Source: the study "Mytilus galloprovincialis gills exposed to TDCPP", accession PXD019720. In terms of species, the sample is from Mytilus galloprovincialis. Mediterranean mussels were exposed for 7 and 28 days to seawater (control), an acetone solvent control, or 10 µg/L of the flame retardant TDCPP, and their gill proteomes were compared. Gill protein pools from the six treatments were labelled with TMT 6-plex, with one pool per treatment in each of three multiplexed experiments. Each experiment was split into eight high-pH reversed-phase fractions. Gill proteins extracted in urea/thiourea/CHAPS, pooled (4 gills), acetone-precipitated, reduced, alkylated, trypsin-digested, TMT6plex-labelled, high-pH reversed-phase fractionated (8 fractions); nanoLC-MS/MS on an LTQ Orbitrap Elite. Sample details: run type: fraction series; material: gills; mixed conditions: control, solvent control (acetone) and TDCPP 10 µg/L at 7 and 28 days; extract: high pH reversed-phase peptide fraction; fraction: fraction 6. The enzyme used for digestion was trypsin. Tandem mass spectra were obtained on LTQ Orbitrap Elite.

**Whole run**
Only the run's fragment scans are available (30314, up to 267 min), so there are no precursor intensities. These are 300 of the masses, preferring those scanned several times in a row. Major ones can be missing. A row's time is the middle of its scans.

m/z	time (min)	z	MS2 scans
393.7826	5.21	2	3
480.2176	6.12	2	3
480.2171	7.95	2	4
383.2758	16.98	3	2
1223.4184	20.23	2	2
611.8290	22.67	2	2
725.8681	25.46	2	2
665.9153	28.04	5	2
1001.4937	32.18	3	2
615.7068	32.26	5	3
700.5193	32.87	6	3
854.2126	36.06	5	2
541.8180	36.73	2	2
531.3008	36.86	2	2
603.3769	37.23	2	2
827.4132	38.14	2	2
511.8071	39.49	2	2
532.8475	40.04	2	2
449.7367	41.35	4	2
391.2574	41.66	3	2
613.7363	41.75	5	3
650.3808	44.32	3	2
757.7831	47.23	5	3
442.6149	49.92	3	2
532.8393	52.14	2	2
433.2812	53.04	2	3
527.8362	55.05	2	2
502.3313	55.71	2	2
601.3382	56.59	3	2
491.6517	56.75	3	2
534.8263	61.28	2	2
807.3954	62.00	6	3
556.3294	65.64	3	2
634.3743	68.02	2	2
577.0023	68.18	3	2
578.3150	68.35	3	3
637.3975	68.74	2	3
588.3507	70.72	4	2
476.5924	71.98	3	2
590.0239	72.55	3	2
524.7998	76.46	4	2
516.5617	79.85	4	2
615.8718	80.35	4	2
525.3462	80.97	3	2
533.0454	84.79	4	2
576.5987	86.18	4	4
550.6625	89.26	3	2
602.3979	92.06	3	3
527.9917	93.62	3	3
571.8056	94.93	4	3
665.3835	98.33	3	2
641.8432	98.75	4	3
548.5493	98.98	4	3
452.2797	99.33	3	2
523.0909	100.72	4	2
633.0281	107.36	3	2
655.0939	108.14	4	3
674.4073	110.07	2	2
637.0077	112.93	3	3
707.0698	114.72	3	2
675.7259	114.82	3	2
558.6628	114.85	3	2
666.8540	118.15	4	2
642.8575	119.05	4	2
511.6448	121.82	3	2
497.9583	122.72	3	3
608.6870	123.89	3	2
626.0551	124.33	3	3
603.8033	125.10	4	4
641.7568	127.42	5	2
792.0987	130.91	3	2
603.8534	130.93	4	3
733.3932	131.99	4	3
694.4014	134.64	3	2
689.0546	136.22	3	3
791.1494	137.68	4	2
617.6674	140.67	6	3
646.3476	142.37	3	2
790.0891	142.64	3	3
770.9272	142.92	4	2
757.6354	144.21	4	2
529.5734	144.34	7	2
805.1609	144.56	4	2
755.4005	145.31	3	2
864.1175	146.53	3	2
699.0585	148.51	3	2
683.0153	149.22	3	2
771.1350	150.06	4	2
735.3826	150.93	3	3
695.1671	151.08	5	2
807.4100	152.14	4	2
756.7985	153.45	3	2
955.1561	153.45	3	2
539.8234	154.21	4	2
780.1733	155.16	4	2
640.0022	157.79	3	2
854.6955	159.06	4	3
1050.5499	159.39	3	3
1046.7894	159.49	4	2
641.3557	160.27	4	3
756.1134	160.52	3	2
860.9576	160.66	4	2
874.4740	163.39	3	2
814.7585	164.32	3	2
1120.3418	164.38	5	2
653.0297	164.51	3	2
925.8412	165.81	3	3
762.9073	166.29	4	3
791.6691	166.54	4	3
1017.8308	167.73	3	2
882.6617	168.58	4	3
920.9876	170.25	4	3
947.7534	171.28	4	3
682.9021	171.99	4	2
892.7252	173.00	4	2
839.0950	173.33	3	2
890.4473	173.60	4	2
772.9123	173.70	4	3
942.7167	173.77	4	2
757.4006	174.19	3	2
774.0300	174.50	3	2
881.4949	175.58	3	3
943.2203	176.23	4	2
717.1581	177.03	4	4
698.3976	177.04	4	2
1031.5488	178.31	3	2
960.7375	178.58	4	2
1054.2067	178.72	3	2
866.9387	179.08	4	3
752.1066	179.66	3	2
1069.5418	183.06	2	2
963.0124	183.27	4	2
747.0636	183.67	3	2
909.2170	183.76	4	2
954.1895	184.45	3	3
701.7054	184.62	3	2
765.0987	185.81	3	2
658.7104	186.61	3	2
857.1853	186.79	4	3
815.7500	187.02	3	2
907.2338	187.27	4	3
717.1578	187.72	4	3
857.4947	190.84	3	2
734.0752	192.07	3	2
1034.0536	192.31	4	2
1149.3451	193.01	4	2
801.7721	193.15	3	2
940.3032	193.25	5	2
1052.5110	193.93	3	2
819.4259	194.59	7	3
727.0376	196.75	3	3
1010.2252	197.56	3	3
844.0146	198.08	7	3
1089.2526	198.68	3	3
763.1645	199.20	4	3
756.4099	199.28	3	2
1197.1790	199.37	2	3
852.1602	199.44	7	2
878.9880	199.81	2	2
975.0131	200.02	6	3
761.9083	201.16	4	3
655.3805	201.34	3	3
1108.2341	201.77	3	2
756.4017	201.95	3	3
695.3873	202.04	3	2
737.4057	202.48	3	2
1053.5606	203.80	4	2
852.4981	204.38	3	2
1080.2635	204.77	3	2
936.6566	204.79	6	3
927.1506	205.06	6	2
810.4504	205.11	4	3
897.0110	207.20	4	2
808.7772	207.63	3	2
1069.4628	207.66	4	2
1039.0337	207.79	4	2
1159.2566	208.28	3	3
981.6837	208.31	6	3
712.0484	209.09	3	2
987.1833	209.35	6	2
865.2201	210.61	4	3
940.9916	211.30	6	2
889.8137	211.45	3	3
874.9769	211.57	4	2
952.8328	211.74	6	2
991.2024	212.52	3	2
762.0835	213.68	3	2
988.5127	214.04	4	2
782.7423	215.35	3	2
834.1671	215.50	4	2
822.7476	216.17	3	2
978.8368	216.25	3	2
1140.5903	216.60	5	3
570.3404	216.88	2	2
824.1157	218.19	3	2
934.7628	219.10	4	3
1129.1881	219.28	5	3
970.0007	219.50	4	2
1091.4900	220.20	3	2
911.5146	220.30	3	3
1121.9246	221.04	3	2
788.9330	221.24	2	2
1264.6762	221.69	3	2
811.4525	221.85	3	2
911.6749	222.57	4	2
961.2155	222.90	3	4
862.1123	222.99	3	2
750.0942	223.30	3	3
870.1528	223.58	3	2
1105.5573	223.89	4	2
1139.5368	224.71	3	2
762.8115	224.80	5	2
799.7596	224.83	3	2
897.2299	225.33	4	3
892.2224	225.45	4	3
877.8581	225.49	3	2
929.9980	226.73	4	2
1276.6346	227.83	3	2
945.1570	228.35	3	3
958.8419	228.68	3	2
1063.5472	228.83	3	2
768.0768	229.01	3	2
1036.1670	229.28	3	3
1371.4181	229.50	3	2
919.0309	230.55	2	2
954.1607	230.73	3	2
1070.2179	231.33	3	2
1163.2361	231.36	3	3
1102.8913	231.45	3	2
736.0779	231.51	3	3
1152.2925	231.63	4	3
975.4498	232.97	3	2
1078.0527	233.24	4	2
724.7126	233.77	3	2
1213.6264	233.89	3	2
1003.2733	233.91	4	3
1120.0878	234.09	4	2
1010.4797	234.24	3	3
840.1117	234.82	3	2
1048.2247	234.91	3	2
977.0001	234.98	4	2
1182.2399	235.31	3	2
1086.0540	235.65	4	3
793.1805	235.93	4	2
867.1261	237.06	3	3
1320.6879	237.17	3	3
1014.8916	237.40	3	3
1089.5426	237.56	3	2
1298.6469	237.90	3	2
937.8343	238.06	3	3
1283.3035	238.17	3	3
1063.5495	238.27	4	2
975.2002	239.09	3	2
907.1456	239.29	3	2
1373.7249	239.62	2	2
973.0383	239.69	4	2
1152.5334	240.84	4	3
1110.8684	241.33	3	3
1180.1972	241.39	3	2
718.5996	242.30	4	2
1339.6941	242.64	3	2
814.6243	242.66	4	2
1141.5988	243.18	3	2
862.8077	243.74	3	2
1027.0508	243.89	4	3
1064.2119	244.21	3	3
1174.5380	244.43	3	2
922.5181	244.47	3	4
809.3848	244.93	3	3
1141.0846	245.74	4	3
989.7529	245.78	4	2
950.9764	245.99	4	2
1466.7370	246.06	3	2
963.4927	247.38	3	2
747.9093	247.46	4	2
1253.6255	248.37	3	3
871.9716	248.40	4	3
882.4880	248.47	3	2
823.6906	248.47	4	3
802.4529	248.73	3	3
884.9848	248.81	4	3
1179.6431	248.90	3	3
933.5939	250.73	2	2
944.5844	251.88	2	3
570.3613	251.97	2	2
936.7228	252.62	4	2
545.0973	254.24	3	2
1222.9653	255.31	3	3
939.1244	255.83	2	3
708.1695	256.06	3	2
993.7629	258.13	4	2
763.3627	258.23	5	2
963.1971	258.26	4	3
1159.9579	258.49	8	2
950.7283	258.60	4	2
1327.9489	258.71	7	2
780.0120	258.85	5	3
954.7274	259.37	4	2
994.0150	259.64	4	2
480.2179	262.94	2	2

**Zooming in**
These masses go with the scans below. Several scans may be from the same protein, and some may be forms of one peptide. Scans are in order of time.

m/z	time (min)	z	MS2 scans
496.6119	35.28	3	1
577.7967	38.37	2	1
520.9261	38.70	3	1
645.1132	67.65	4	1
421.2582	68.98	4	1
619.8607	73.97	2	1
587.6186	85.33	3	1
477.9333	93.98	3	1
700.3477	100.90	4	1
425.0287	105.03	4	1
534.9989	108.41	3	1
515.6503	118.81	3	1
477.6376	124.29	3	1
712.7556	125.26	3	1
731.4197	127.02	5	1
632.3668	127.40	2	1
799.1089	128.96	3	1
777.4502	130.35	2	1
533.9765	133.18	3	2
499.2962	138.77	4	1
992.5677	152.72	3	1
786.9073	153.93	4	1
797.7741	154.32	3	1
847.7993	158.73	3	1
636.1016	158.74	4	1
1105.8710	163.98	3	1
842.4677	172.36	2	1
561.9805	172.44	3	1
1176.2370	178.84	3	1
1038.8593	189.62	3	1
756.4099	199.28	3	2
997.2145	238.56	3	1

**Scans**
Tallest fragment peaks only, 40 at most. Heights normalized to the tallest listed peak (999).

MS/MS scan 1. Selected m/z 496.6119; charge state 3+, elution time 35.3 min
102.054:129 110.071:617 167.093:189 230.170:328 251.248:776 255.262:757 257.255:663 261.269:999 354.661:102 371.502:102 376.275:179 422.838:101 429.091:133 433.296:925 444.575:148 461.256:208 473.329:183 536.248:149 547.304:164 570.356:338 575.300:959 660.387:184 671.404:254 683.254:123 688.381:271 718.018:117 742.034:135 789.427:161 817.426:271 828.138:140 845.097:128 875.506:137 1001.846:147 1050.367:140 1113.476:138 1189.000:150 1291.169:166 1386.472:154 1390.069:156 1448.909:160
Identified fragments: y1+ (376.275) | y2+ (433.296) | y3+ (570.356) | y4+ (671.404) | b3+ (461.256) | b4+ (575.300) | b5+ (688.381) | b6+ (817.426) | a4+ (547.304) | a5+ (660.387) | a6+ (789.427) | immonium E (102.054) | immonium H (110.071) | intact tag (230.170)
Best hit: (+229.16)-GSSNLETHGK(+229.16)
Confidence: firm
Protein: NADPH oxidase 5 (MGAL_10B004506, A0A8B6CY30)

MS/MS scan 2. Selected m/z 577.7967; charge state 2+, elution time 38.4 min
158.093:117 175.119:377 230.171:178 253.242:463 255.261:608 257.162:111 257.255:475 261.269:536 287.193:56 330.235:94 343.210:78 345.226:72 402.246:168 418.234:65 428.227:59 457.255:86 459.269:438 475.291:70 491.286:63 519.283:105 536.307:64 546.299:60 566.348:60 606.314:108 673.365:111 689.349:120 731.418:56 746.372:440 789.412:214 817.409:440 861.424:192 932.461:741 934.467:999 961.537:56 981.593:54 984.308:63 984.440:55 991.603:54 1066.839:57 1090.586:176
Identified fragments: y1+ (175.119) | y3+ (345.226) | y4+ (402.246) | b1+ (287.193) | b2+ (418.234) | b3+ (519.283) | b4+ (606.314) | y1-NH3+ (158.093) | y2-NH3+ (257.162) | y7-CH4SO+ (673.365) | b5-CH4SO+ (689.349) | b6-CH4SO+ (746.372) | b7-CH4SO+ (817.409) | a3+ (491.286) | intact tag (230.171)
Best hit: (+229.16)-GMTSM(+15.99)GAVR
Confidence: good
Protein: Transgelin (MGAL_10B011673, A0A8B6E9J1)

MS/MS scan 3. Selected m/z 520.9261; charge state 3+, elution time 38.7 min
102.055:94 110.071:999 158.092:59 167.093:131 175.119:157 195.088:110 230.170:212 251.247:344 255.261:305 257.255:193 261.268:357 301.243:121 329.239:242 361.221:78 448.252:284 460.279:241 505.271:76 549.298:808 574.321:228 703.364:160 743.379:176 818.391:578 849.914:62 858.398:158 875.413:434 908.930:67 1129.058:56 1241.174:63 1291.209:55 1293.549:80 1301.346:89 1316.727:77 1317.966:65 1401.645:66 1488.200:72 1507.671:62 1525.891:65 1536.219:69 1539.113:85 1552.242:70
Identified fragments: y1+ (175.119) | y3+ (361.221) | y4+ (448.252) | y5+ (549.298) | y7+ (743.379) | y8+ (858.398) | b1+ (329.239) | b2+ (460.279) | b3+ (574.321) | b4+ (703.364) | b5+ (818.391) | b6+ (875.413) | y1-NH3+ (158.092) | a1+ (301.243) | GH-CO internal (167.093) | GH internal (195.088) | immonium E (102.055) | immonium H (110.071) | intact tag (230.170)
Best hit: (+229.16)-VMNEDGHTSSVR
Confidence: firm
Protein: DnaJ homolog subfamily B member 13 (MGAL_10B056970, A0A8B6DBX9)

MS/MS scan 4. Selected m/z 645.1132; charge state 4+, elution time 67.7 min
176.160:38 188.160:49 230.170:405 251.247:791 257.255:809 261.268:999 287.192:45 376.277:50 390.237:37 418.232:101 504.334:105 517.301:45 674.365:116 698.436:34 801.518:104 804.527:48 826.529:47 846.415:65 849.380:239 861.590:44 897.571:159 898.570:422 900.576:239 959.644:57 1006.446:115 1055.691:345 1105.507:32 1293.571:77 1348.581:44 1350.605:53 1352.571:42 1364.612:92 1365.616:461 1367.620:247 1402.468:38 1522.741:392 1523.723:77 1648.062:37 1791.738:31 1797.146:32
Identified fragments: y1+ (376.277) | y3+ (504.334) | y4+ (861.590) | y6+ (1055.691) | b1+ (287.192) | b2+ (418.232) | b3+ (517.301) | b6+ (849.380) | b10+ (1522.741) | a2+ (390.237) | intact tag (230.170)
Best hit: (+229.16)-GMVC(+57.02)GDSK(+229.16)NDPPK(+229.16)GAK(+229.16)
Confidence: firm
Protein: Elongation factor 1-alpha (EF1-alpha, Q6BD10)

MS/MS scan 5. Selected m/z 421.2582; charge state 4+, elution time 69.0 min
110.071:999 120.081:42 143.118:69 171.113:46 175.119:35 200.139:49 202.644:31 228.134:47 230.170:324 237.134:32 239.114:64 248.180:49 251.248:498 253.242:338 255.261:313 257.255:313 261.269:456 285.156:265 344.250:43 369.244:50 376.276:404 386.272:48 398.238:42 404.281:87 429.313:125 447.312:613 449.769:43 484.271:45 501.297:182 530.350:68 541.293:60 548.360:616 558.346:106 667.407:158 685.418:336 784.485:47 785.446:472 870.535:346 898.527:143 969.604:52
Identified fragments: y1+ (376.276) | y2+ (447.312) | y3+ (548.360) | y4+ (685.418) | y5+ (784.485) | b1+ (386.272) | b2+ (501.297) | b5+ (785.446) | b6+ (898.527) | b6++ (449.769) | y3-H2O+ (530.350) | y4-H2O+ (667.407) | b2-NH3+ (484.271) | b3-NH3+ (541.293) | a6+ (870.535) | GI-CO internal (143.118) | GI internal (171.113) | IN-CO internal (200.139) | IN internal (228.134) | VH internal (237.134) | HT internal (239.114) | GIN internal (285.156) | GINL internal (398.238) | immonium H (110.071) | intact tag (230.170)
Best hit: (+229.16)-RN(+0.98)GINLVHTAK(+229.16)
Confidence: firm
Protein: DnaJ homolog subfamily B member 13 (MGAL_10B056970, A0A8B6DBX9)

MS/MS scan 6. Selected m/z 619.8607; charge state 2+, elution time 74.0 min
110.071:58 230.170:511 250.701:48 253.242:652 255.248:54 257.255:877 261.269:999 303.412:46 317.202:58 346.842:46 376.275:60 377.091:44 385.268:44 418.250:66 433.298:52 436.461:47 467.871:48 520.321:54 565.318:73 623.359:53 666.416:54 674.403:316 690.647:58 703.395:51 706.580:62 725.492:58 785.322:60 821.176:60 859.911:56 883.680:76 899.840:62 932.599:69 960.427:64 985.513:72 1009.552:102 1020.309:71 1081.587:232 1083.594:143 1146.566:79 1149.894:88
Identified fragments: y1+ (376.275) | y2+ (433.298) | y5+ (674.403) | b1+ (317.202) | b2+ (418.250) | b3+ (565.318) | intact tag (230.170)
Best hit: (+229.16)-STFPGSGK(+229.16)
Confidence: good
Protein: Maltase-glucoamylase (MGAL_10B046927, A0A8B6EQ07)

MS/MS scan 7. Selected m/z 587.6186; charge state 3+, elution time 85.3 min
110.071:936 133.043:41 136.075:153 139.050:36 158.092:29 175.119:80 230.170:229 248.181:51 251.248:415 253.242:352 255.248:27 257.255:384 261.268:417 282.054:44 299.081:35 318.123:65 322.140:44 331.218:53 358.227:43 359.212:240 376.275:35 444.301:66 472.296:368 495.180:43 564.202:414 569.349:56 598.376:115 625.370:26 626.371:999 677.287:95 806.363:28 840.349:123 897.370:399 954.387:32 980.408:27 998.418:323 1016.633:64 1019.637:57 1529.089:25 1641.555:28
Identified fragments: y1+ (175.119) | y3+ (495.180) | y4+ (564.202) | y5+ (677.287) | y6+ (840.349) | y7+ (897.370) | y8+ (998.418) | b1+ (359.212) | b2+ (472.296) | b3+ (569.349) | b4+ (626.371) | y1-NH3+ (158.092) | y2-NH3+ (318.123) | y8-H2O+ (980.408) | a1+ (331.218) | a2+ (444.301) | a4+ (598.376) | TGY internal (322.140) | immonium H (110.071) | immonium C(cam) (133.043) | immonium Y (136.075) | intact tag (230.170)
Best hit: (+229.16)-ELPGHTGYLS(-18.01)C(+57.02)C(+57.02)R
Confidence: good
Protein: Guanine nucleotide-binding protein G(I)/G(S)/G(T) subunit beta-1 (MGAL_10B085388, A0A8B6ERM7)

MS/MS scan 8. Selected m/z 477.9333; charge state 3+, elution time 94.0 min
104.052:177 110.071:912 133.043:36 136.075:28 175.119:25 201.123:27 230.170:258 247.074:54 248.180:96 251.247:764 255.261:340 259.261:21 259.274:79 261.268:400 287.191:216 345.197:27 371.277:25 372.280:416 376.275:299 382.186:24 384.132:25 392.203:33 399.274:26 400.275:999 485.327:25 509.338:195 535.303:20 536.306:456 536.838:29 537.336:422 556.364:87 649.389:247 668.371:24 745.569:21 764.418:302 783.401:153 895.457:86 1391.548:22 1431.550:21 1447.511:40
Identified fragments: y1+ (376.275) | y2+ (536.306) | y3+ (649.389) | y4+ (764.418) | y5+ (895.457) | b1+ (287.191) | b2+ (400.275) | b3+ (537.336) | b4+ (668.371) | b5+ (783.401) | b5++ (392.203) | a2+ (372.280) | a3+ (509.338) | MD internal (247.074) | HMD internal (384.132) | immonium M (104.052) | immonium H (110.071) | immonium C(cam) (133.043) | intact tag (230.170)
Best hit: (+229.16)-GLHMDLC(+57.02)K(+229.16)
Confidence: firm
Protein: Uncharacterized protein (MGAL_10B069791, A0A8B6BP72)

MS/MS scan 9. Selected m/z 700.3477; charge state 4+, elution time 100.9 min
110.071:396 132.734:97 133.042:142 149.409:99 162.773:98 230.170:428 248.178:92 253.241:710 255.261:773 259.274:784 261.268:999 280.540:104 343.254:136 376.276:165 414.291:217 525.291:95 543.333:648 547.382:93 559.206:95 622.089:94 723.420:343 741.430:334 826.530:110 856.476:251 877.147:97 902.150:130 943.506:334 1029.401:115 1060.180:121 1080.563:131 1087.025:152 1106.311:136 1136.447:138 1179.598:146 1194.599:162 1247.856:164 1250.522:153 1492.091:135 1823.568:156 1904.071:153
Identified fragments: y4+ (525.291) | y7+ (856.476) | y8+ (943.506) | y9+ (1080.563) | y10+ (1194.599) | b1+ (343.254) | b2+ (414.291) | b3+ (543.333) | b5+ (741.430) | b5-H2O+ (723.420) | immonium H (110.071) | immonium C(cam) (133.042) | intact tag (230.170)
Best hit: (+229.16)-IAEPTLC(+57.02)TNC(+57.02)NTNHSFALVHNR
Confidence: good
Protein: DNA replication licensing factor MCM4 (MGAL_10B074001, A0A8B6FTE0)

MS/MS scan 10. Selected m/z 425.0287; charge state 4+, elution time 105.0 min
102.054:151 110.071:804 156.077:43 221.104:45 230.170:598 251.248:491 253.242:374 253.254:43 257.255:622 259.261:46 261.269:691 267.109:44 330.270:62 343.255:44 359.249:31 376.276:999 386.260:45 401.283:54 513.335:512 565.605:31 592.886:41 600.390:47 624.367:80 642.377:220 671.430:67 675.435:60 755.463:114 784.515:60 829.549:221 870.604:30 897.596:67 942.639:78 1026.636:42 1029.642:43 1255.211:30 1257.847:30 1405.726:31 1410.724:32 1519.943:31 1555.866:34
Identified fragments: y1+ (376.276) | y2+ (513.335) | y3+ (642.377) | y4+ (755.463) | b1+ (343.255) | b3+ (829.549) | b4+ (942.639) | b6++ (592.886) | y1-NH3+ (359.249) | y3-H2O+ (624.367) | EH internal (267.109) | K(+229.16)EI internal (600.390) | immonium E (102.054) | immonium H (110.071) | intact tag (230.170)
Best hit: (+229.16)-LK(+229.16)EILEHK(+229.16)
Confidence: firm
Protein: Uncharacterized protein (MGAL_10B054911, A0A8B6BME3)

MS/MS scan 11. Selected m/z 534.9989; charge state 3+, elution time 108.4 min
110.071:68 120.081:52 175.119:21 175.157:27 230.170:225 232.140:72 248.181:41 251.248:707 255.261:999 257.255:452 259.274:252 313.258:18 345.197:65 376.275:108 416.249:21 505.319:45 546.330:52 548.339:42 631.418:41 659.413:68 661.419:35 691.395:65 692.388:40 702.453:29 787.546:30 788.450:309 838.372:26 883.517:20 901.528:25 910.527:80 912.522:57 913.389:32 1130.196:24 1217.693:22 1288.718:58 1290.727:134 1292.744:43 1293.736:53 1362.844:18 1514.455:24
Identified fragments: y1+ (376.275) | y2+ (505.319) | y3+ (691.395) | y4+ (788.450) | y5+ (901.528) | b1+ (345.197) | b2+ (702.453) | y5-H2O+ (883.517) | a3+ (787.546) | intact tag (230.170)
Best hit: (+229.16)-DK(+229.16)LPWEK(+229.16)
Confidence: firm
Protein: C-type lectin domain-containing protein (MGAL_10B070373, A0A8B6HEU0)

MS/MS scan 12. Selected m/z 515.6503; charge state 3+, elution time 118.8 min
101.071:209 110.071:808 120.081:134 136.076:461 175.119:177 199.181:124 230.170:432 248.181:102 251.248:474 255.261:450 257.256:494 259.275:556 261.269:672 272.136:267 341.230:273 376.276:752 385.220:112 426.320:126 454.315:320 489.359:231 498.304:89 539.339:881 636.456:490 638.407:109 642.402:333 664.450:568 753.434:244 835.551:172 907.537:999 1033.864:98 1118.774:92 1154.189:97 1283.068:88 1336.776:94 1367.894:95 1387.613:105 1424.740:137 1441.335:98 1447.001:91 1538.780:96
Identified fragments: y1+ (376.276) | y2+ (539.339) | y3+ (638.407) | y4+ (753.434) | b3+ (341.230) | b4+ (454.315) | b6+ (664.450) | b8+ (907.537) | a4+ (426.320) | a6+ (636.456) | immonium Q (101.071) | immonium Y (136.076) | intact tag (230.170)
Best hit: ALRLPLQDVYK(+229.16)
Confidence: firm
Protein: Elongation factor 1-alpha (EF1-alpha, Q6BD10)

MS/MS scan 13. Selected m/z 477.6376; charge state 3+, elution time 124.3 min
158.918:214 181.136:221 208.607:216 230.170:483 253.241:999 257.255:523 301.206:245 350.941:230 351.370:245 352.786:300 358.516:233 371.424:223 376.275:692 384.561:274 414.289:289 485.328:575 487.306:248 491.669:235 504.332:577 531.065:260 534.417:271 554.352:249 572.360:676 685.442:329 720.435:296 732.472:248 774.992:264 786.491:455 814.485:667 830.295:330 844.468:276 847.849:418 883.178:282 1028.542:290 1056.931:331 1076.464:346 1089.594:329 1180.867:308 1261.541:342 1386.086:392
Identified fragments: y1+ (376.275) | y2+ (504.332) | b1+ (301.206) | b2+ (414.289) | b3+ (485.328) | b4+ (572.360) | b5+ (685.442) | b6+ (814.485) | y2-NH3+ (487.306) | b4-H2O+ (554.352) | a6+ (786.491) | intact tag (230.170)
Best hit: (+229.16)-AIASLEIQK(+229.16)
Confidence: firm
Protein: Testicular haploid expressed gene protein-like (MGAL_10B066019, A0A8B6EDU5)

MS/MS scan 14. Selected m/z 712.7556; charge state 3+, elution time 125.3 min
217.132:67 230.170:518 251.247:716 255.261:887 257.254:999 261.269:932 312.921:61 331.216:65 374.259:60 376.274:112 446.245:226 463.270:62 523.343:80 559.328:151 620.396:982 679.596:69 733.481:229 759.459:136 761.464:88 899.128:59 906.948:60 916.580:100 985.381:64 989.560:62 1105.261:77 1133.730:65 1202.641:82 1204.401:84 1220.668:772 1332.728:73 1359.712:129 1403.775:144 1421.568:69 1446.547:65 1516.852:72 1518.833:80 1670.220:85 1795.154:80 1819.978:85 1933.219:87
Identified fragments: y1+ (376.274) | y2+ (523.343) | y3+ (620.396) | y4+ (733.481) | y9+ (1220.668) | b1+ (331.216) | b2+ (446.245) | b3+ (559.328) | b4+ (916.580) | b9+ (1403.775) | b10+ (1516.852) | intact tag (230.170)
Best hit: (+229.16)-TDLK(+229.16)PSSSELPFK(+229.16)
Confidence: firm
Protein: Transgelin (MGAL_10B011673, A0A8B6E9J1)

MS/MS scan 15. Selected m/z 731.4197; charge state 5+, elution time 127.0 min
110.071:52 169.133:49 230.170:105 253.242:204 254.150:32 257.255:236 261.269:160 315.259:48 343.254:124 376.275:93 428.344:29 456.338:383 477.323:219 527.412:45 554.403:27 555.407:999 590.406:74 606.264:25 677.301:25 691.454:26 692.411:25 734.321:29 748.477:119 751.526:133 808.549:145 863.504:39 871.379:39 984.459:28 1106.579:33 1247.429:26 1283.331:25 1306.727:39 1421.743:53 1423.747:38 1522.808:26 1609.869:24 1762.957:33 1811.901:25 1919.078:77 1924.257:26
Identified fragments: y1+ (376.275) | y2+ (477.323) | y3+ (590.406) | y4+ (691.454) | y5+ (748.477) | y6+ (863.504) | y8+ (1106.579) | y13+ (1919.078) | b1+ (343.254) | b2+ (456.338) | b3+ (555.407) | b5+ (751.526) | b6+ (808.549) | a1+ (315.259) | a2+ (428.344) | a3+ (527.412) | PVG internal (254.150) | PQGEHQ internal (677.301) | immonium H (110.071) | intact tag (230.170)
Best hit: (+229.16)-LIVPVGPQGEHQHLLQVDK(+229.16)NEDGTITK(+229.16)
Confidence: firm
Protein: Protein-L-isoaspartate O-methyltransferase (MGAL_10B071186, A0A8B6E3N1)

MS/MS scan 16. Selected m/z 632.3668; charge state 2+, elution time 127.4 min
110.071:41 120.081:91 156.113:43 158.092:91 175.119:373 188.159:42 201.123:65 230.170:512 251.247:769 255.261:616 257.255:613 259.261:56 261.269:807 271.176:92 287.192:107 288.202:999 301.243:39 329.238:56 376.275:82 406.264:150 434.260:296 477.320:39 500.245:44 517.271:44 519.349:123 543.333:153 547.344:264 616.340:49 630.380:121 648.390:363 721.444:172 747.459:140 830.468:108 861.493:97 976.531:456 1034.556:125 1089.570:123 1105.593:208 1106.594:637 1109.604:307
Identified fragments: y1+ (175.119) | y2+ (288.202) | y4+ (517.271) | y5+ (616.340) | y7+ (830.468) | b1+ (287.192) | b2+ (434.260) | b3+ (547.344) | b4+ (648.390) | b5+ (747.459) | b6+ (861.493) | b7+ (976.531) | y1-NH3+ (158.092) | y2-NH3+ (271.176) | y4-NH3+ (500.245) | b4-H2O+ (630.380) | a2+ (406.264) | a3+ (519.349) | TV internal (201.123) | immonium F (120.081) | intact tag (230.170)
Best hit: (+229.16)-GFITVNDLR
Confidence: firm
Protein: Glycerol-3-phosphate dehydrogenase (MGAL_10B063927, A0A8B6FJG6)

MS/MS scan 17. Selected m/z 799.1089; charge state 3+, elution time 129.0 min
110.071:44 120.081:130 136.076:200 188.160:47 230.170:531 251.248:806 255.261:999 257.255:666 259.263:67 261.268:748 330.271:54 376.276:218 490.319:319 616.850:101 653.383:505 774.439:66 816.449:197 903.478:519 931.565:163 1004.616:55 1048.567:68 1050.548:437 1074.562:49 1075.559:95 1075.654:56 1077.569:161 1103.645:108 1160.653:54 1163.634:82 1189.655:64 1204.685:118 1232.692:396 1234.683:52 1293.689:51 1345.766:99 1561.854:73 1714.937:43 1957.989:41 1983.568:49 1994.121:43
Identified fragments: y1+ (376.276) | y2+ (490.319) | y3+ (653.383) | y4+ (816.449) | y5+ (903.478) | y6+ (1050.548) | y7+ (1163.634) | b4+ (931.565) | b6+ (1103.645) | b7+ (1232.692) | b7++ (616.850) | b8+ (1345.766) | b10-H2O+ (1561.854) | a6+ (1075.654) | immonium F (120.081) | immonium Y (136.076) | intact tag (230.170)
Best hit: (+229.16)-TK(+229.16)QDTAEIFSYYNK(+229.16)
Confidence: firm
Protein: Ig-like domain-containing protein (MGAL_10B019358, A0A8B6F7C7)

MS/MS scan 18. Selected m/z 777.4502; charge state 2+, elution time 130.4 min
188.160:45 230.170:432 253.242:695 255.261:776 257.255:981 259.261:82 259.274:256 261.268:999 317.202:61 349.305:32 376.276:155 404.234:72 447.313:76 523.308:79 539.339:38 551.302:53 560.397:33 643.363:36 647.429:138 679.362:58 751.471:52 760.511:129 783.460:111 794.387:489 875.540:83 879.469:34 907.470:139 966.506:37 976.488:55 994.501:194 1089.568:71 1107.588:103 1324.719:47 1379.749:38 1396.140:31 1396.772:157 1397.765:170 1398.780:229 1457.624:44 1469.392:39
Identified fragments: y1+ (376.276) | y2+ (447.313) | y3+ (560.397) | y4+ (647.429) | y5+ (760.511) | y6+ (875.540) | b1+ (317.202) | b2+ (404.234) | b3+ (551.302) | b4+ (679.362) | b5+ (794.387) | b6+ (907.470) | b7+ (994.501) | b8+ (1107.588) | b7-H2O+ (976.488) | b8-H2O+ (1089.568) | a3+ (523.308) | a7+ (966.506) | intact tag (230.170)
Best hit: (+229.16)-SSFQDLSLAK(+229.16)
Confidence: firm
Protein: Hypoxia up-regulated protein 1 (MGAL_10B092176A, A0A8B6D4X4)

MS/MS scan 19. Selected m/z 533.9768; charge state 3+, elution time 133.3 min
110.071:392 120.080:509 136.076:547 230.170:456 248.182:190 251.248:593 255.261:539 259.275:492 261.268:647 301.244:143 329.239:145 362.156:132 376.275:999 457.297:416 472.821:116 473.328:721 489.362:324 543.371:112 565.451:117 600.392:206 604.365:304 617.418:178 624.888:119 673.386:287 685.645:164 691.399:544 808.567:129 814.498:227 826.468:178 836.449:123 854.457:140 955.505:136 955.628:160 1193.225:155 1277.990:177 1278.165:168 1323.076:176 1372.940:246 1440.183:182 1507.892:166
Identified fragments: y1+ (376.275) | y2+ (489.362) | y3+ (617.418) | b1+ (329.239) | b2+ (457.297) | b3+ (604.365) | b4+ (691.399) | b5+ (854.457) | y3-NH3+ (600.392) | b4-H2O+ (673.386) | b5-H2O+ (836.449) | a1+ (301.244) | a5+ (826.468) | immonium F (120.080) | immonium Y (136.076) | intact tag (230.170)
Best hit: (+229.16)-VQFSYEQLK(+229.16)
Confidence: firm
Protein: Transgelin (MGAL_10B011673, A0A8B6E9J1)

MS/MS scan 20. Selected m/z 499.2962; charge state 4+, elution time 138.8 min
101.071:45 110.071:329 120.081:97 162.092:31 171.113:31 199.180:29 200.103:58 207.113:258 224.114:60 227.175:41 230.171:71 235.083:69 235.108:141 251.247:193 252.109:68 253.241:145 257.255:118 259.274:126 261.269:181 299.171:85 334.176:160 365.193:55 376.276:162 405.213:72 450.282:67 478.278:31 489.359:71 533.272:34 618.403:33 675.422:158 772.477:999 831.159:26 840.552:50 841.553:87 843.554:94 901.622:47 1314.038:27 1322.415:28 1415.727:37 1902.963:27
Identified fragments: y1+ (376.276) | y2+ (489.359) | y3+ (618.403) | y4+ (675.422) | y5+ (772.477) | b2+ (235.108) | b3+ (334.176) | b4+ (405.213) | b5+ (533.272) | a2+ (207.113) | VA internal (171.113) | II-CO internal (199.180) | AQ internal (200.103) | NH-CO internal (224.114) | II internal (227.175) | NH internal (252.109) | VAQ internal (299.171) | LNH internal (365.193) | ILNH internal (478.278) | immonium Q (101.071) | immonium H (110.071) | immonium F (120.081) | intact tag (230.171)
Best hit: SFVAQVIILNHPGEIK(+229.16)
Confidence: firm
Protein: Elongation factor 1-alpha (EF1-alpha, Q6BD10)

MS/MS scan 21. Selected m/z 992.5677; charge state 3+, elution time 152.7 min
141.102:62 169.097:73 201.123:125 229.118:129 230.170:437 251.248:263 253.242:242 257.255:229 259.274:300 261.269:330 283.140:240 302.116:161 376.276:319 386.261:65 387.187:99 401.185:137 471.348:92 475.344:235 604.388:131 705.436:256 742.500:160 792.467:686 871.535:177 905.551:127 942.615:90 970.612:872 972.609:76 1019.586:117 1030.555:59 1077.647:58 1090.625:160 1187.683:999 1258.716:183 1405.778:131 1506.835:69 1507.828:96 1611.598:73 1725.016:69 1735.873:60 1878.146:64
Identified fragments: y1+ (376.276) | y2+ (475.344) | y3+ (604.388) | y4+ (705.436) | y5+ (792.467) | y6+ (905.551) | y7+ (1019.586) | y8+ (1090.625) | y9+ (1187.683) | y10+ (1258.716) | y11+ (1405.778) | y12+ (1506.835) | b2+ (229.118) | b4+ (387.187) | b7+ (970.612) | a2+ (201.123) | a7+ (942.615) | AP-CO internal (141.102) | AP internal (169.097) | PAN internal (283.140) | P(+15.99)GM internal (302.116) | P(+15.99)GMV internal (401.185) | IK(+229.16) internal (471.348) | intact tag (230.170) | y12+ M+1 (1507.828)
Best hit: VETGIIK(+229.16)P(+15.99)GMVVTFAPANISTEVK(+229.16)
Confidence: good
Other possibilities: VETGIIK(+229.16)PGM(+15.99)VVTFAPANISTEVK(+229.16), speculative
The fragments leave the site open.
Protein: Elongation factor 1-alpha (EF1-alpha, Q6BD10)

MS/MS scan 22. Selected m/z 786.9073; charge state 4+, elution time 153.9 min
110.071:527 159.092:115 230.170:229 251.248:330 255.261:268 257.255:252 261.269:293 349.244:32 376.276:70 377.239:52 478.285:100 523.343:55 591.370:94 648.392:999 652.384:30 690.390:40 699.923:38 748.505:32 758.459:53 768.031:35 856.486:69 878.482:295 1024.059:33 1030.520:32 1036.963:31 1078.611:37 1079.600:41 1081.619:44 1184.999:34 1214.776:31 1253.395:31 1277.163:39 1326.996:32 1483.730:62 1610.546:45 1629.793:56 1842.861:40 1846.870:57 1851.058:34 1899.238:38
Identified fragments: y1+ (376.276) | y2+ (523.343) | y3+ (652.384) | y5+ (878.482) | b1+ (377.239) | b2+ (478.285) | b3+ (591.370) | b4+ (648.392) | b6+ (856.486) | a1+ (349.244) | immonium H (110.071) | immonium W (159.092) | intact tag (230.170)
Best hit: (+229.16)-FTIGHAWTTDFGC(+57.02)ADK(+229.16)PEEFK(+229.16)
Confidence: good
Protein: Prolyl endopeptidase (MGAL_10B066831, A0A8B6BMG3)

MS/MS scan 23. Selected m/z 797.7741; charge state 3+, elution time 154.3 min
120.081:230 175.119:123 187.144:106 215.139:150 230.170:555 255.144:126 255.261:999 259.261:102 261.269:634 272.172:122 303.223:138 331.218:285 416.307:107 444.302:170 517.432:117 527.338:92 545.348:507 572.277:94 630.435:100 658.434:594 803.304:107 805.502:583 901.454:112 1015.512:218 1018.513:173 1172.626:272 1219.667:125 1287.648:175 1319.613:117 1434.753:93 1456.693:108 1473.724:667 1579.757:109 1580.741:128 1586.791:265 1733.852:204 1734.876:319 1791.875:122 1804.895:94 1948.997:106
Identified fragments: y1+ (175.119) | y2+ (272.172) | y5+ (572.277) | y8+ (1172.626) | y9+ (1287.648) | y11+ (1473.724) | y12+ (1586.791) | y13+ (1733.852) | b1+ (331.218) | b2+ (444.302) | b3+ (545.348) | b4+ (658.434) | b5+ (805.502) | b9+ (1219.667) | y2-NH3+ (255.144) | y11-NH3+ (1456.693) | b3-H2O+ (527.338) | a1+ (303.223) | a2+ (416.307) | a4+ (630.435) | IT-CO internal (187.144) | IT internal (215.139) | immonium F (120.081) | intact tag (230.170)
Best hit: (+229.16)-TITIFIGEDGWK(+229.16)GENPR
Confidence: firm
Protein: Uncharacterized protein (MGAL_10B069791, A0A8B6BP72)

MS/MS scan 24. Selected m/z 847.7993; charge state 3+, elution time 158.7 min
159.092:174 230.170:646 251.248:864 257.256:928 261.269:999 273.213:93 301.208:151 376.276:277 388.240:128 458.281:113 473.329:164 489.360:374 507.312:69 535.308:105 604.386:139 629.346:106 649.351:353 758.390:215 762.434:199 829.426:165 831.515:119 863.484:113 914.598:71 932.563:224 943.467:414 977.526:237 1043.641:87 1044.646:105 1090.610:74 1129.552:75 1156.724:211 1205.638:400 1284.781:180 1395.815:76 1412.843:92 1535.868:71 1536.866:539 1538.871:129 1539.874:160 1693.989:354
Identified fragments: y1+ (376.276) | y2+ (473.329) | y6+ (914.598) | y7+ (1043.641) | y8+ (1156.724) | y9+ (1284.781) | y10+ (1412.843) | b2+ (458.281) | b4+ (629.346) | b5+ (758.390) | b6+ (829.426) | b7+ (943.467) | b8+ (1129.552) | y10-NH3+ (1395.815) | immonium W (159.092) | intact tag (230.170) | y7+ M+1 (1044.646)
Best hit: (+229.16)-LDGNEANWQQLEATLRPK(+229.16)
Confidence: firm
Protein: Methyltransferase (MGAL_10B032169, A0A8B6D8H7)

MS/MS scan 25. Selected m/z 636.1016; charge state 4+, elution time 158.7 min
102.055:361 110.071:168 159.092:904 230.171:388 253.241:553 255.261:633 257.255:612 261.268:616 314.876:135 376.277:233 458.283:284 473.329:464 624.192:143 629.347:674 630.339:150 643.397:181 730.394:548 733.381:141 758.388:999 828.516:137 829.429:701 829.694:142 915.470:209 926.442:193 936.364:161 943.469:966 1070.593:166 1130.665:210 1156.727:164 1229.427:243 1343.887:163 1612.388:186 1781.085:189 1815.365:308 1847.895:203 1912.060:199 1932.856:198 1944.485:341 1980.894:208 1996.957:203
Same neutral mass as scan 24, in a different charge state and at about the same time. The peaks in common include that scan's b2+, b4+, b5+, b6+, b7+, y1+, y2+ and y8+.
Identified fragments: y1+ (376.277) | y2+ (473.329) | y8+ (1156.727) | b2+ (458.283) | b4+ (629.347) | b5+ (758.388) | b6+ (829.429) | b7+ (943.469) | b7-NH3+ (926.442) | a5+ (730.394) | a7+ (915.470) | immonium E (102.055) | immonium W (159.092) | intact tag (230.171)
Best hit: (+229.16)-LDGNEANWQQLEATLRPK(+229.16)
Confidence: good
Protein: Methyltransferase (MGAL_10B032169, A0A8B6D8H7)

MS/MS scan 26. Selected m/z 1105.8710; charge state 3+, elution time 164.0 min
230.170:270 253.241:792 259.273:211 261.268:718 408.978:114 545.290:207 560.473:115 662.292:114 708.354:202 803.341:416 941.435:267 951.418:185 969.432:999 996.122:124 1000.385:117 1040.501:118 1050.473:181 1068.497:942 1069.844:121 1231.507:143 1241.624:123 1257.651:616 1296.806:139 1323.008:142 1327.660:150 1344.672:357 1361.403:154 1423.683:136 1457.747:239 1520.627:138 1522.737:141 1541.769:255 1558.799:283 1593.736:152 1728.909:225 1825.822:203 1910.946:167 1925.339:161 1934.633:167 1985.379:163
Identified fragments: y6+ (803.341) | y8+ (1257.651) | y9+ (1344.672) | y10+ (1457.747) | y11+ (1558.799) | y13+ (1728.909) | b2+ (545.290) | b3+ (708.354) | b5+ (969.432) | b6+ (1068.497) | y9-NH3+ (1327.660) | y11-NH3+ (1541.769) | b5-H2O+ (951.418) | b6-H2O+ (1050.473) | a5+ (941.435) | a6+ (1040.501) | intact tag (230.170)
Best hit: (+229.16)-WEYC(+57.02)TVPFC(+57.02)DGITISPK(+229.16)PEQNC(+57.02)R
Confidence: good
Protein: Plasminogen (MGAL_10B008812, A0A8B6F0U3)

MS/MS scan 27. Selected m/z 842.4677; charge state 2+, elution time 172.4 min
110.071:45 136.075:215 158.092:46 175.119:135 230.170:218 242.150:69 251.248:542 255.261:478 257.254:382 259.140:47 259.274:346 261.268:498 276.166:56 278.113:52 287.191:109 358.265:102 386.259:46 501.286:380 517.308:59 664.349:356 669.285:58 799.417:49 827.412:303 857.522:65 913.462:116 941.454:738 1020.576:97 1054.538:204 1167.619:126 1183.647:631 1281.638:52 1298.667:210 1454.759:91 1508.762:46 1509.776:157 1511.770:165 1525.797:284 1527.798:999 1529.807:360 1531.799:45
Identified fragments: y1+ (175.119) | y2+ (276.166) | y4+ (517.308) | y7+ (857.522) | y8+ (1020.576) | y9+ (1183.647) | y10+ (1298.667) | b1+ (287.191) | b2+ (386.259) | b3+ (501.286) | b4+ (664.349) | b5+ (827.412) | b6+ (941.454) | b7+ (1054.538) | b8+ (1167.619) | y1-NH3+ (158.092) | y2-NH3+ (259.140) | y10-NH3+ (1281.638) | a2+ (358.265) | a5+ (799.417) | a6+ (913.462) | LQ internal (242.150) | YN internal (278.113) | immonium Y (136.075) | intact tag (230.170)
Best hit: (+229.16)-GVDYYNILQLTR
Confidence: firm
Protein: DnaJ homolog subfamily B member 13 (MGAL_10B056970, A0A8B6DBX9)

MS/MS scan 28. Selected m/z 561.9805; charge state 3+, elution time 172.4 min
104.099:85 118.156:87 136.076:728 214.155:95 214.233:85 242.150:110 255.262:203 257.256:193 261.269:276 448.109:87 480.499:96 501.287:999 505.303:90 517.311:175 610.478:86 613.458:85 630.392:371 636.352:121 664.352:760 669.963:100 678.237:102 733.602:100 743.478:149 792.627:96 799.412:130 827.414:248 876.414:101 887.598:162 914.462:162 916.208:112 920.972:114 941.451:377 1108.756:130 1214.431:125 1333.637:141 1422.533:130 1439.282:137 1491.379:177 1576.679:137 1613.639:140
The same neutral mass as scan 27, in a different charge state and at about the same time. Shared peaks include that scan's b3+, b4+, b5+, b6+ and y4+.
Identified fragments: y4+ (517.311) | y5+ (630.392) | y6+ (743.478) | b3+ (501.287) | b4+ (664.352) | b5+ (827.414) | b6+ (941.451) | a4+ (636.352) | LQ-CO internal (214.155) | LQ internal (242.150) | immonium Y (136.076)
Best hit: (+229.16)-GVDYYNILQLTR
Confidence: firm
Protein: DnaJ homolog subfamily B member 13 (MGAL_10B056970, A0A8B6DBX9)

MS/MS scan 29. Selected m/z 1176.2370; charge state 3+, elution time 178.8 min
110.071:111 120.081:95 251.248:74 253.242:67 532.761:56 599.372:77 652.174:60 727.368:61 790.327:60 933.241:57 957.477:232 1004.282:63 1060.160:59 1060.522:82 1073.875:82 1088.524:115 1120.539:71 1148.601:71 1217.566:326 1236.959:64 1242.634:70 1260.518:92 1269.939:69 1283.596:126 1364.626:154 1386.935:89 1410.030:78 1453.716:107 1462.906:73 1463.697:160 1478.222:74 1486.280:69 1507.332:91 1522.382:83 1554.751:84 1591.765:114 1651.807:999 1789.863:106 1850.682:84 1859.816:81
Identified fragments: y11+ (1120.539) | y12+ (1283.596) | y14+ (1453.716) | y14++ (727.368) | y15+ (1554.751) | y16+ (1651.807) | b4+ (599.372) | b7+ (957.477) | b8+ (1088.524) | b9+ (1217.566) | b10+ (1364.626) | b11+ (1463.697) | b12+ (1591.765) | a8+ (1060.522) | immonium H (110.071) | immonium F (120.081)
Best hit: (+229.16)-AGLQNEDMEFVQFHPTGIYGAGC(+57.02)LITEGSR
Confidence: good
Protein: Succinate dehydrogenase (Ubiquinone) flavoprotein subunit (MGAL_10B018239, A0A8B6D2H6)

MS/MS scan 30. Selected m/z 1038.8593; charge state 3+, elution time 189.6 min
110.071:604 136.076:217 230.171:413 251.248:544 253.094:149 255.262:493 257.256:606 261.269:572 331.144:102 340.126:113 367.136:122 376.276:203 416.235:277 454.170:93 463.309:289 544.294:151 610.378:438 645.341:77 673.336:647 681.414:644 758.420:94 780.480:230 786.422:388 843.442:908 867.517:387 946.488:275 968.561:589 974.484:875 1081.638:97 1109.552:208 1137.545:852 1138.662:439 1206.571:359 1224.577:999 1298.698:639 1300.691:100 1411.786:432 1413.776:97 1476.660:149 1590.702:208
Identified fragments: y1+ (376.276) | y2+ (463.309) | y3+ (610.378) | y4+ (681.414) | y5+ (780.480) | y6+ (867.517) | y7+ (968.561) | y8+ (1081.638) | y9+ (1138.662) | y10+ (1298.698) | y11+ (1411.786) | b2+ (416.235) | b3+ (544.294) | b4+ (673.336) | b5+ (786.422) | b6+ (843.442) | b7+ (974.484) | b8+ (1137.545) | b9+ (1224.577) | b11+ (1476.660) | b12+ (1590.702) | b9-H2O+ (1206.571) | a4+ (645.341) | a5+ (758.420) | a7+ (946.488) | a8+ (1109.552) | HD internal (253.094) | IC(+57.02)G internal (331.144) | SHD internal (340.126) | HDN internal (367.136) | SHDN internal (454.170) | immonium H (110.071) | immonium Y (136.076) | intact tag (230.171)
Best hit: (+229.16)-ADQEIGMYSHDNIIC(+57.02)GITSVAFSK(+229.16)
Confidence: firm
Protein: Guanine nucleotide-binding protein G(I)/G(S)/G(T) subunit beta-1 (MGAL_10B085388, A0A8B6ERM7)

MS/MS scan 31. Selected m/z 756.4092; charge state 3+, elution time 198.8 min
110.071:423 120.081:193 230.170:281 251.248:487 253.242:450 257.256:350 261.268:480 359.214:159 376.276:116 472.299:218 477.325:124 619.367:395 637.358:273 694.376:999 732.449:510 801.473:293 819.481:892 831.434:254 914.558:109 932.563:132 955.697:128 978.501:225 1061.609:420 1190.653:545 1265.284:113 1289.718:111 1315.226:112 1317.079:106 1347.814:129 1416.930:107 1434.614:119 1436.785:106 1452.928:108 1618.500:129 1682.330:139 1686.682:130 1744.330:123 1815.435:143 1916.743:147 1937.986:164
Identified fragments: y1+ (376.276) | y2+ (477.325) | y3+ (637.358) | y4+ (694.376) | y5+ (831.434) | y6+ (978.501) | b1+ (359.214) | b2+ (472.299) | b3+ (619.367) | b4+ (732.449) | b5+ (819.481) | b6+ (932.563) | b7+ (1061.609) | b8+ (1190.653) | b9+ (1289.718) | b10+ (1436.785) | b5-H2O+ (801.473) | b6-H2O+ (914.558) | immonium H (110.071) | immonium F (120.081) | intact tag (230.170)
Best hit: (+229.16)-ELFLSLEEVFHGC(+57.02)TK(+229.16)
Confidence: firm
Protein: DnaJ homolog subfamily B member 13 (MGAL_10B056970, A0A8B6DBX9)

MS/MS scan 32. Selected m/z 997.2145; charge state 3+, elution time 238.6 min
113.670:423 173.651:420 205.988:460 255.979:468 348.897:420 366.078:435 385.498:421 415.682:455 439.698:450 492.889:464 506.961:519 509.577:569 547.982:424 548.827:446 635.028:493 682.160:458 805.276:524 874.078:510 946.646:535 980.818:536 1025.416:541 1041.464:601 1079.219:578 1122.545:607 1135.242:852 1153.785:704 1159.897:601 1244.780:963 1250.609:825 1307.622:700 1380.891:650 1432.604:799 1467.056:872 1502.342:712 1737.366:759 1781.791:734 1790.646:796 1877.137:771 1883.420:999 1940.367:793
Identified fragments: y9+ (1244.780) | b8+ (1122.545) | b9+ (1250.609) | b10+ (1307.622)
Best hit: (+229.16)-ITFTEEGDQGPNNIPADIVFILK(+229.16)
Confidence: tentative
Protein: DnaJ homolog subfamily B member 13 (MGAL_10B056970, A0A8B6DBX9), if the peptide is right

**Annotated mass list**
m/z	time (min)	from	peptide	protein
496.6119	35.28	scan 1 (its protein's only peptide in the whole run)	(+229.16)-GSSNLETHGK(+229.16)	NADPH oxidase 5 (A0A8B6CY30) (rests on one peptide)
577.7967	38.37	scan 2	(+229.16)-GMTSM(+15.99)GAVR	Transgelin (A0A8B6E9J1)
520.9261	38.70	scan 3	(+229.16)-VMNEDGHTSSVR	DnaJ homolog subfamily B member 13 (A0A8B6DBX9)
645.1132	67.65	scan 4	(+229.16)-GMVC(+57.02)GDSK(+229.16)NDPPK(+229.16)GAK(+229.16)	EF1-alpha
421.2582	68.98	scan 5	(+229.16)-RN(+0.98)GINLVHTAK(+229.16)	DnaJ homolog subfamily B member 13 (A0A8B6DBX9)
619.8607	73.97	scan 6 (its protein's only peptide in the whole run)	(+229.16)-STFPGSGK(+229.16)	Maltase-glucoamylase (A0A8B6EQ07) (rests on one peptide)
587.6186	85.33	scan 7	(+229.16)-ELPGHTGYLS(-18.01)C(+57.02)C(+57.02)R	Guanine nucleotide-binding protein G(I)/G(S)/G(T) subunit beta-1 (A0A8B6ERM7)
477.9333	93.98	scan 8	(+229.16)-GLHMDLC(+57.02)K(+229.16)	Uncharacterized protein (A0A8B6BP72)
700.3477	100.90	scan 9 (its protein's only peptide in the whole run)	(+229.16)-IAEPTLC(+57.02)TNC(+57.02)NTNHSFALVHNR	DNA replication licensing factor MCM4 (A0A8B6FTE0) (rests on one peptide)
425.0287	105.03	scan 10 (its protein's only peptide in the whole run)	(+229.16)-LK(+229.16)EILEHK(+229.16)	Uncharacterized protein (A0A8B6BME3) (rests on one peptide)
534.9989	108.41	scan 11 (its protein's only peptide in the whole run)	(+229.16)-DK(+229.16)LPWEK(+229.16)	C-type lectin domain-containing protein (A0A8B6HEU0) (rests on one peptide)
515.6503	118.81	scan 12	ALRLPLQDVYK(+229.16)	EF1-alpha
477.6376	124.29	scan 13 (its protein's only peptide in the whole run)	(+229.16)-AIASLEIQK(+229.16)	Testicular haploid expressed gene protein-like (A0A8B6EDU5) (rests on one peptide)
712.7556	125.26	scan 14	(+229.16)-TDLK(+229.16)PSSSELPFK(+229.16)	Transgelin (A0A8B6E9J1)
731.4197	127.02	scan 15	(+229.16)-LIVPVGPQGEHQHLLQVDK(+229.16)NEDGTITK(+229.16)	Protein-L-isoaspartate O-methyltransferase (A0A8B6E3N1)
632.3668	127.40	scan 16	(+229.16)-GFITVNDLR	Glycerol-3-phosphate dehydrogenase (A0A8B6FJG6)
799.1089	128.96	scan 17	(+229.16)-TK(+229.16)QDTAEIFSYYNK(+229.16)	Ig-like domain-containing protein (A0A8B6F7C7)
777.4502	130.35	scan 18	(+229.16)-SSFQDLSLAK(+229.16)	Hypoxia up-regulated protein 1 (A0A8B6D4X4)
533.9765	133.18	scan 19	(+229.16)-VQFSYEQLK(+229.16)	Transgelin (A0A8B6E9J1)
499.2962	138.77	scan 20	SFVAQVIILNHPGEIK(+229.16)	EF1-alpha
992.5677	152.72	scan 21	VETGIIK(+229.16)P(+15.99)GMVVTFAPANISTEVK(+229.16) (site uncertain)	EF1-alpha
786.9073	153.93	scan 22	(+229.16)-FTIGHAWTTDFGC(+57.02)ADK(+229.16)PEEFK(+229.16)	Prolyl endopeptidase (A0A8B6BMG3)
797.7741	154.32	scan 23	(+229.16)-TITIFIGEDGWK(+229.16)GENPR	Uncharacterized protein (A0A8B6BP72)
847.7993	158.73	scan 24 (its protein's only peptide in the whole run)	(+229.16)-LDGNEANWQQLEATLRPK(+229.16)	Methyltransferase (A0A8B6D8H7) (rests on one peptide)
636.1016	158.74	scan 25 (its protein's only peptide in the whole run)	(+229.16)-LDGNEANWQQLEATLRPK(+229.16)	Methyltransferase (A0A8B6D8H7) (rests on one peptide)
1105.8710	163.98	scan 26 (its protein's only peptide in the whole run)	(+229.16)-WEYC(+57.02)TVPFC(+57.02)DGITISPK(+229.16)PEQNC(+57.02)R	Plasminogen (A0A8B6F0U3) (rests on one peptide)
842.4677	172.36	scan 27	(+229.16)-GVDYYNILQLTR	DnaJ homolog subfamily B member 13 (A0A8B6DBX9)
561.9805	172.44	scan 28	(+229.16)-GVDYYNILQLTR	DnaJ homolog subfamily B member 13 (A0A8B6DBX9)
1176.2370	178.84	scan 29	(+229.16)-AGLQNEDMEFVQFHPTGIYGAGC(+57.02)LITEGSR	Succinate dehydrogenase (Ubiquinone) flavoprotein subunit (A0A8B6D2H6)
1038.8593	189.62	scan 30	(+229.16)-ADQEIGMYSHDNIIC(+57.02)GITSVAFSK(+229.16)	Guanine nucleotide-binding protein G(I)/G(S)/G(T) subunit beta-1 (A0A8B6ERM7)
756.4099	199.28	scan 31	(+229.16)-ELFLSLEEVFHGC(+57.02)TK(+229.16)	DnaJ homolog subfamily B member 13 (A0A8B6DBX9)
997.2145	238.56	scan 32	(+229.16)-ITFTEEGDQGPNNIPADIVFILK(+229.16) (uncertain)	DnaJ homolog subfamily B member 13 (A0A8B6DBX9), if the peptide is right

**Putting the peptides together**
- Scans 2, 14 and 19: 3 peptides of Transgelin (MGAL_10B011673, A0A8B6E9J1). These scans cover residues 82-94, 162-170 and 309-317 of its 614 residues.
- Scans 3, 5, 27, 28 and 31: 4 peptides of DnaJ homolog subfamily B member 13 (MGAL_10B056970, A0A8B6DBX9). These scans cover residues 2-13, 144-158, 166-177 and 226-236 of its 317 residues. Scan 32 may belong here too.
- Scans 4, 12, 20 and 21: 4 peptides of Elongation factor 1-alpha (EF1-alpha, Q6BD10). These scans cover residues 245-255, 267-290 and 323-354 of its 462 residues.
- Scans 7 and 30: 2 peptides of Guanine nucleotide-binding protein G(I)/G(S)/G(T) subunit beta-1 (MGAL_10B085388, A0A8B6ERM7). These scans cover residues 102-114 and 221-244 of its 304 residues.
- Scans 8 and 23: 2 peptides of Uncharacterized protein (MGAL_10B069791, A0A8B6BP72). These scans cover residues 19-35 and 42-49 of its 89 residues.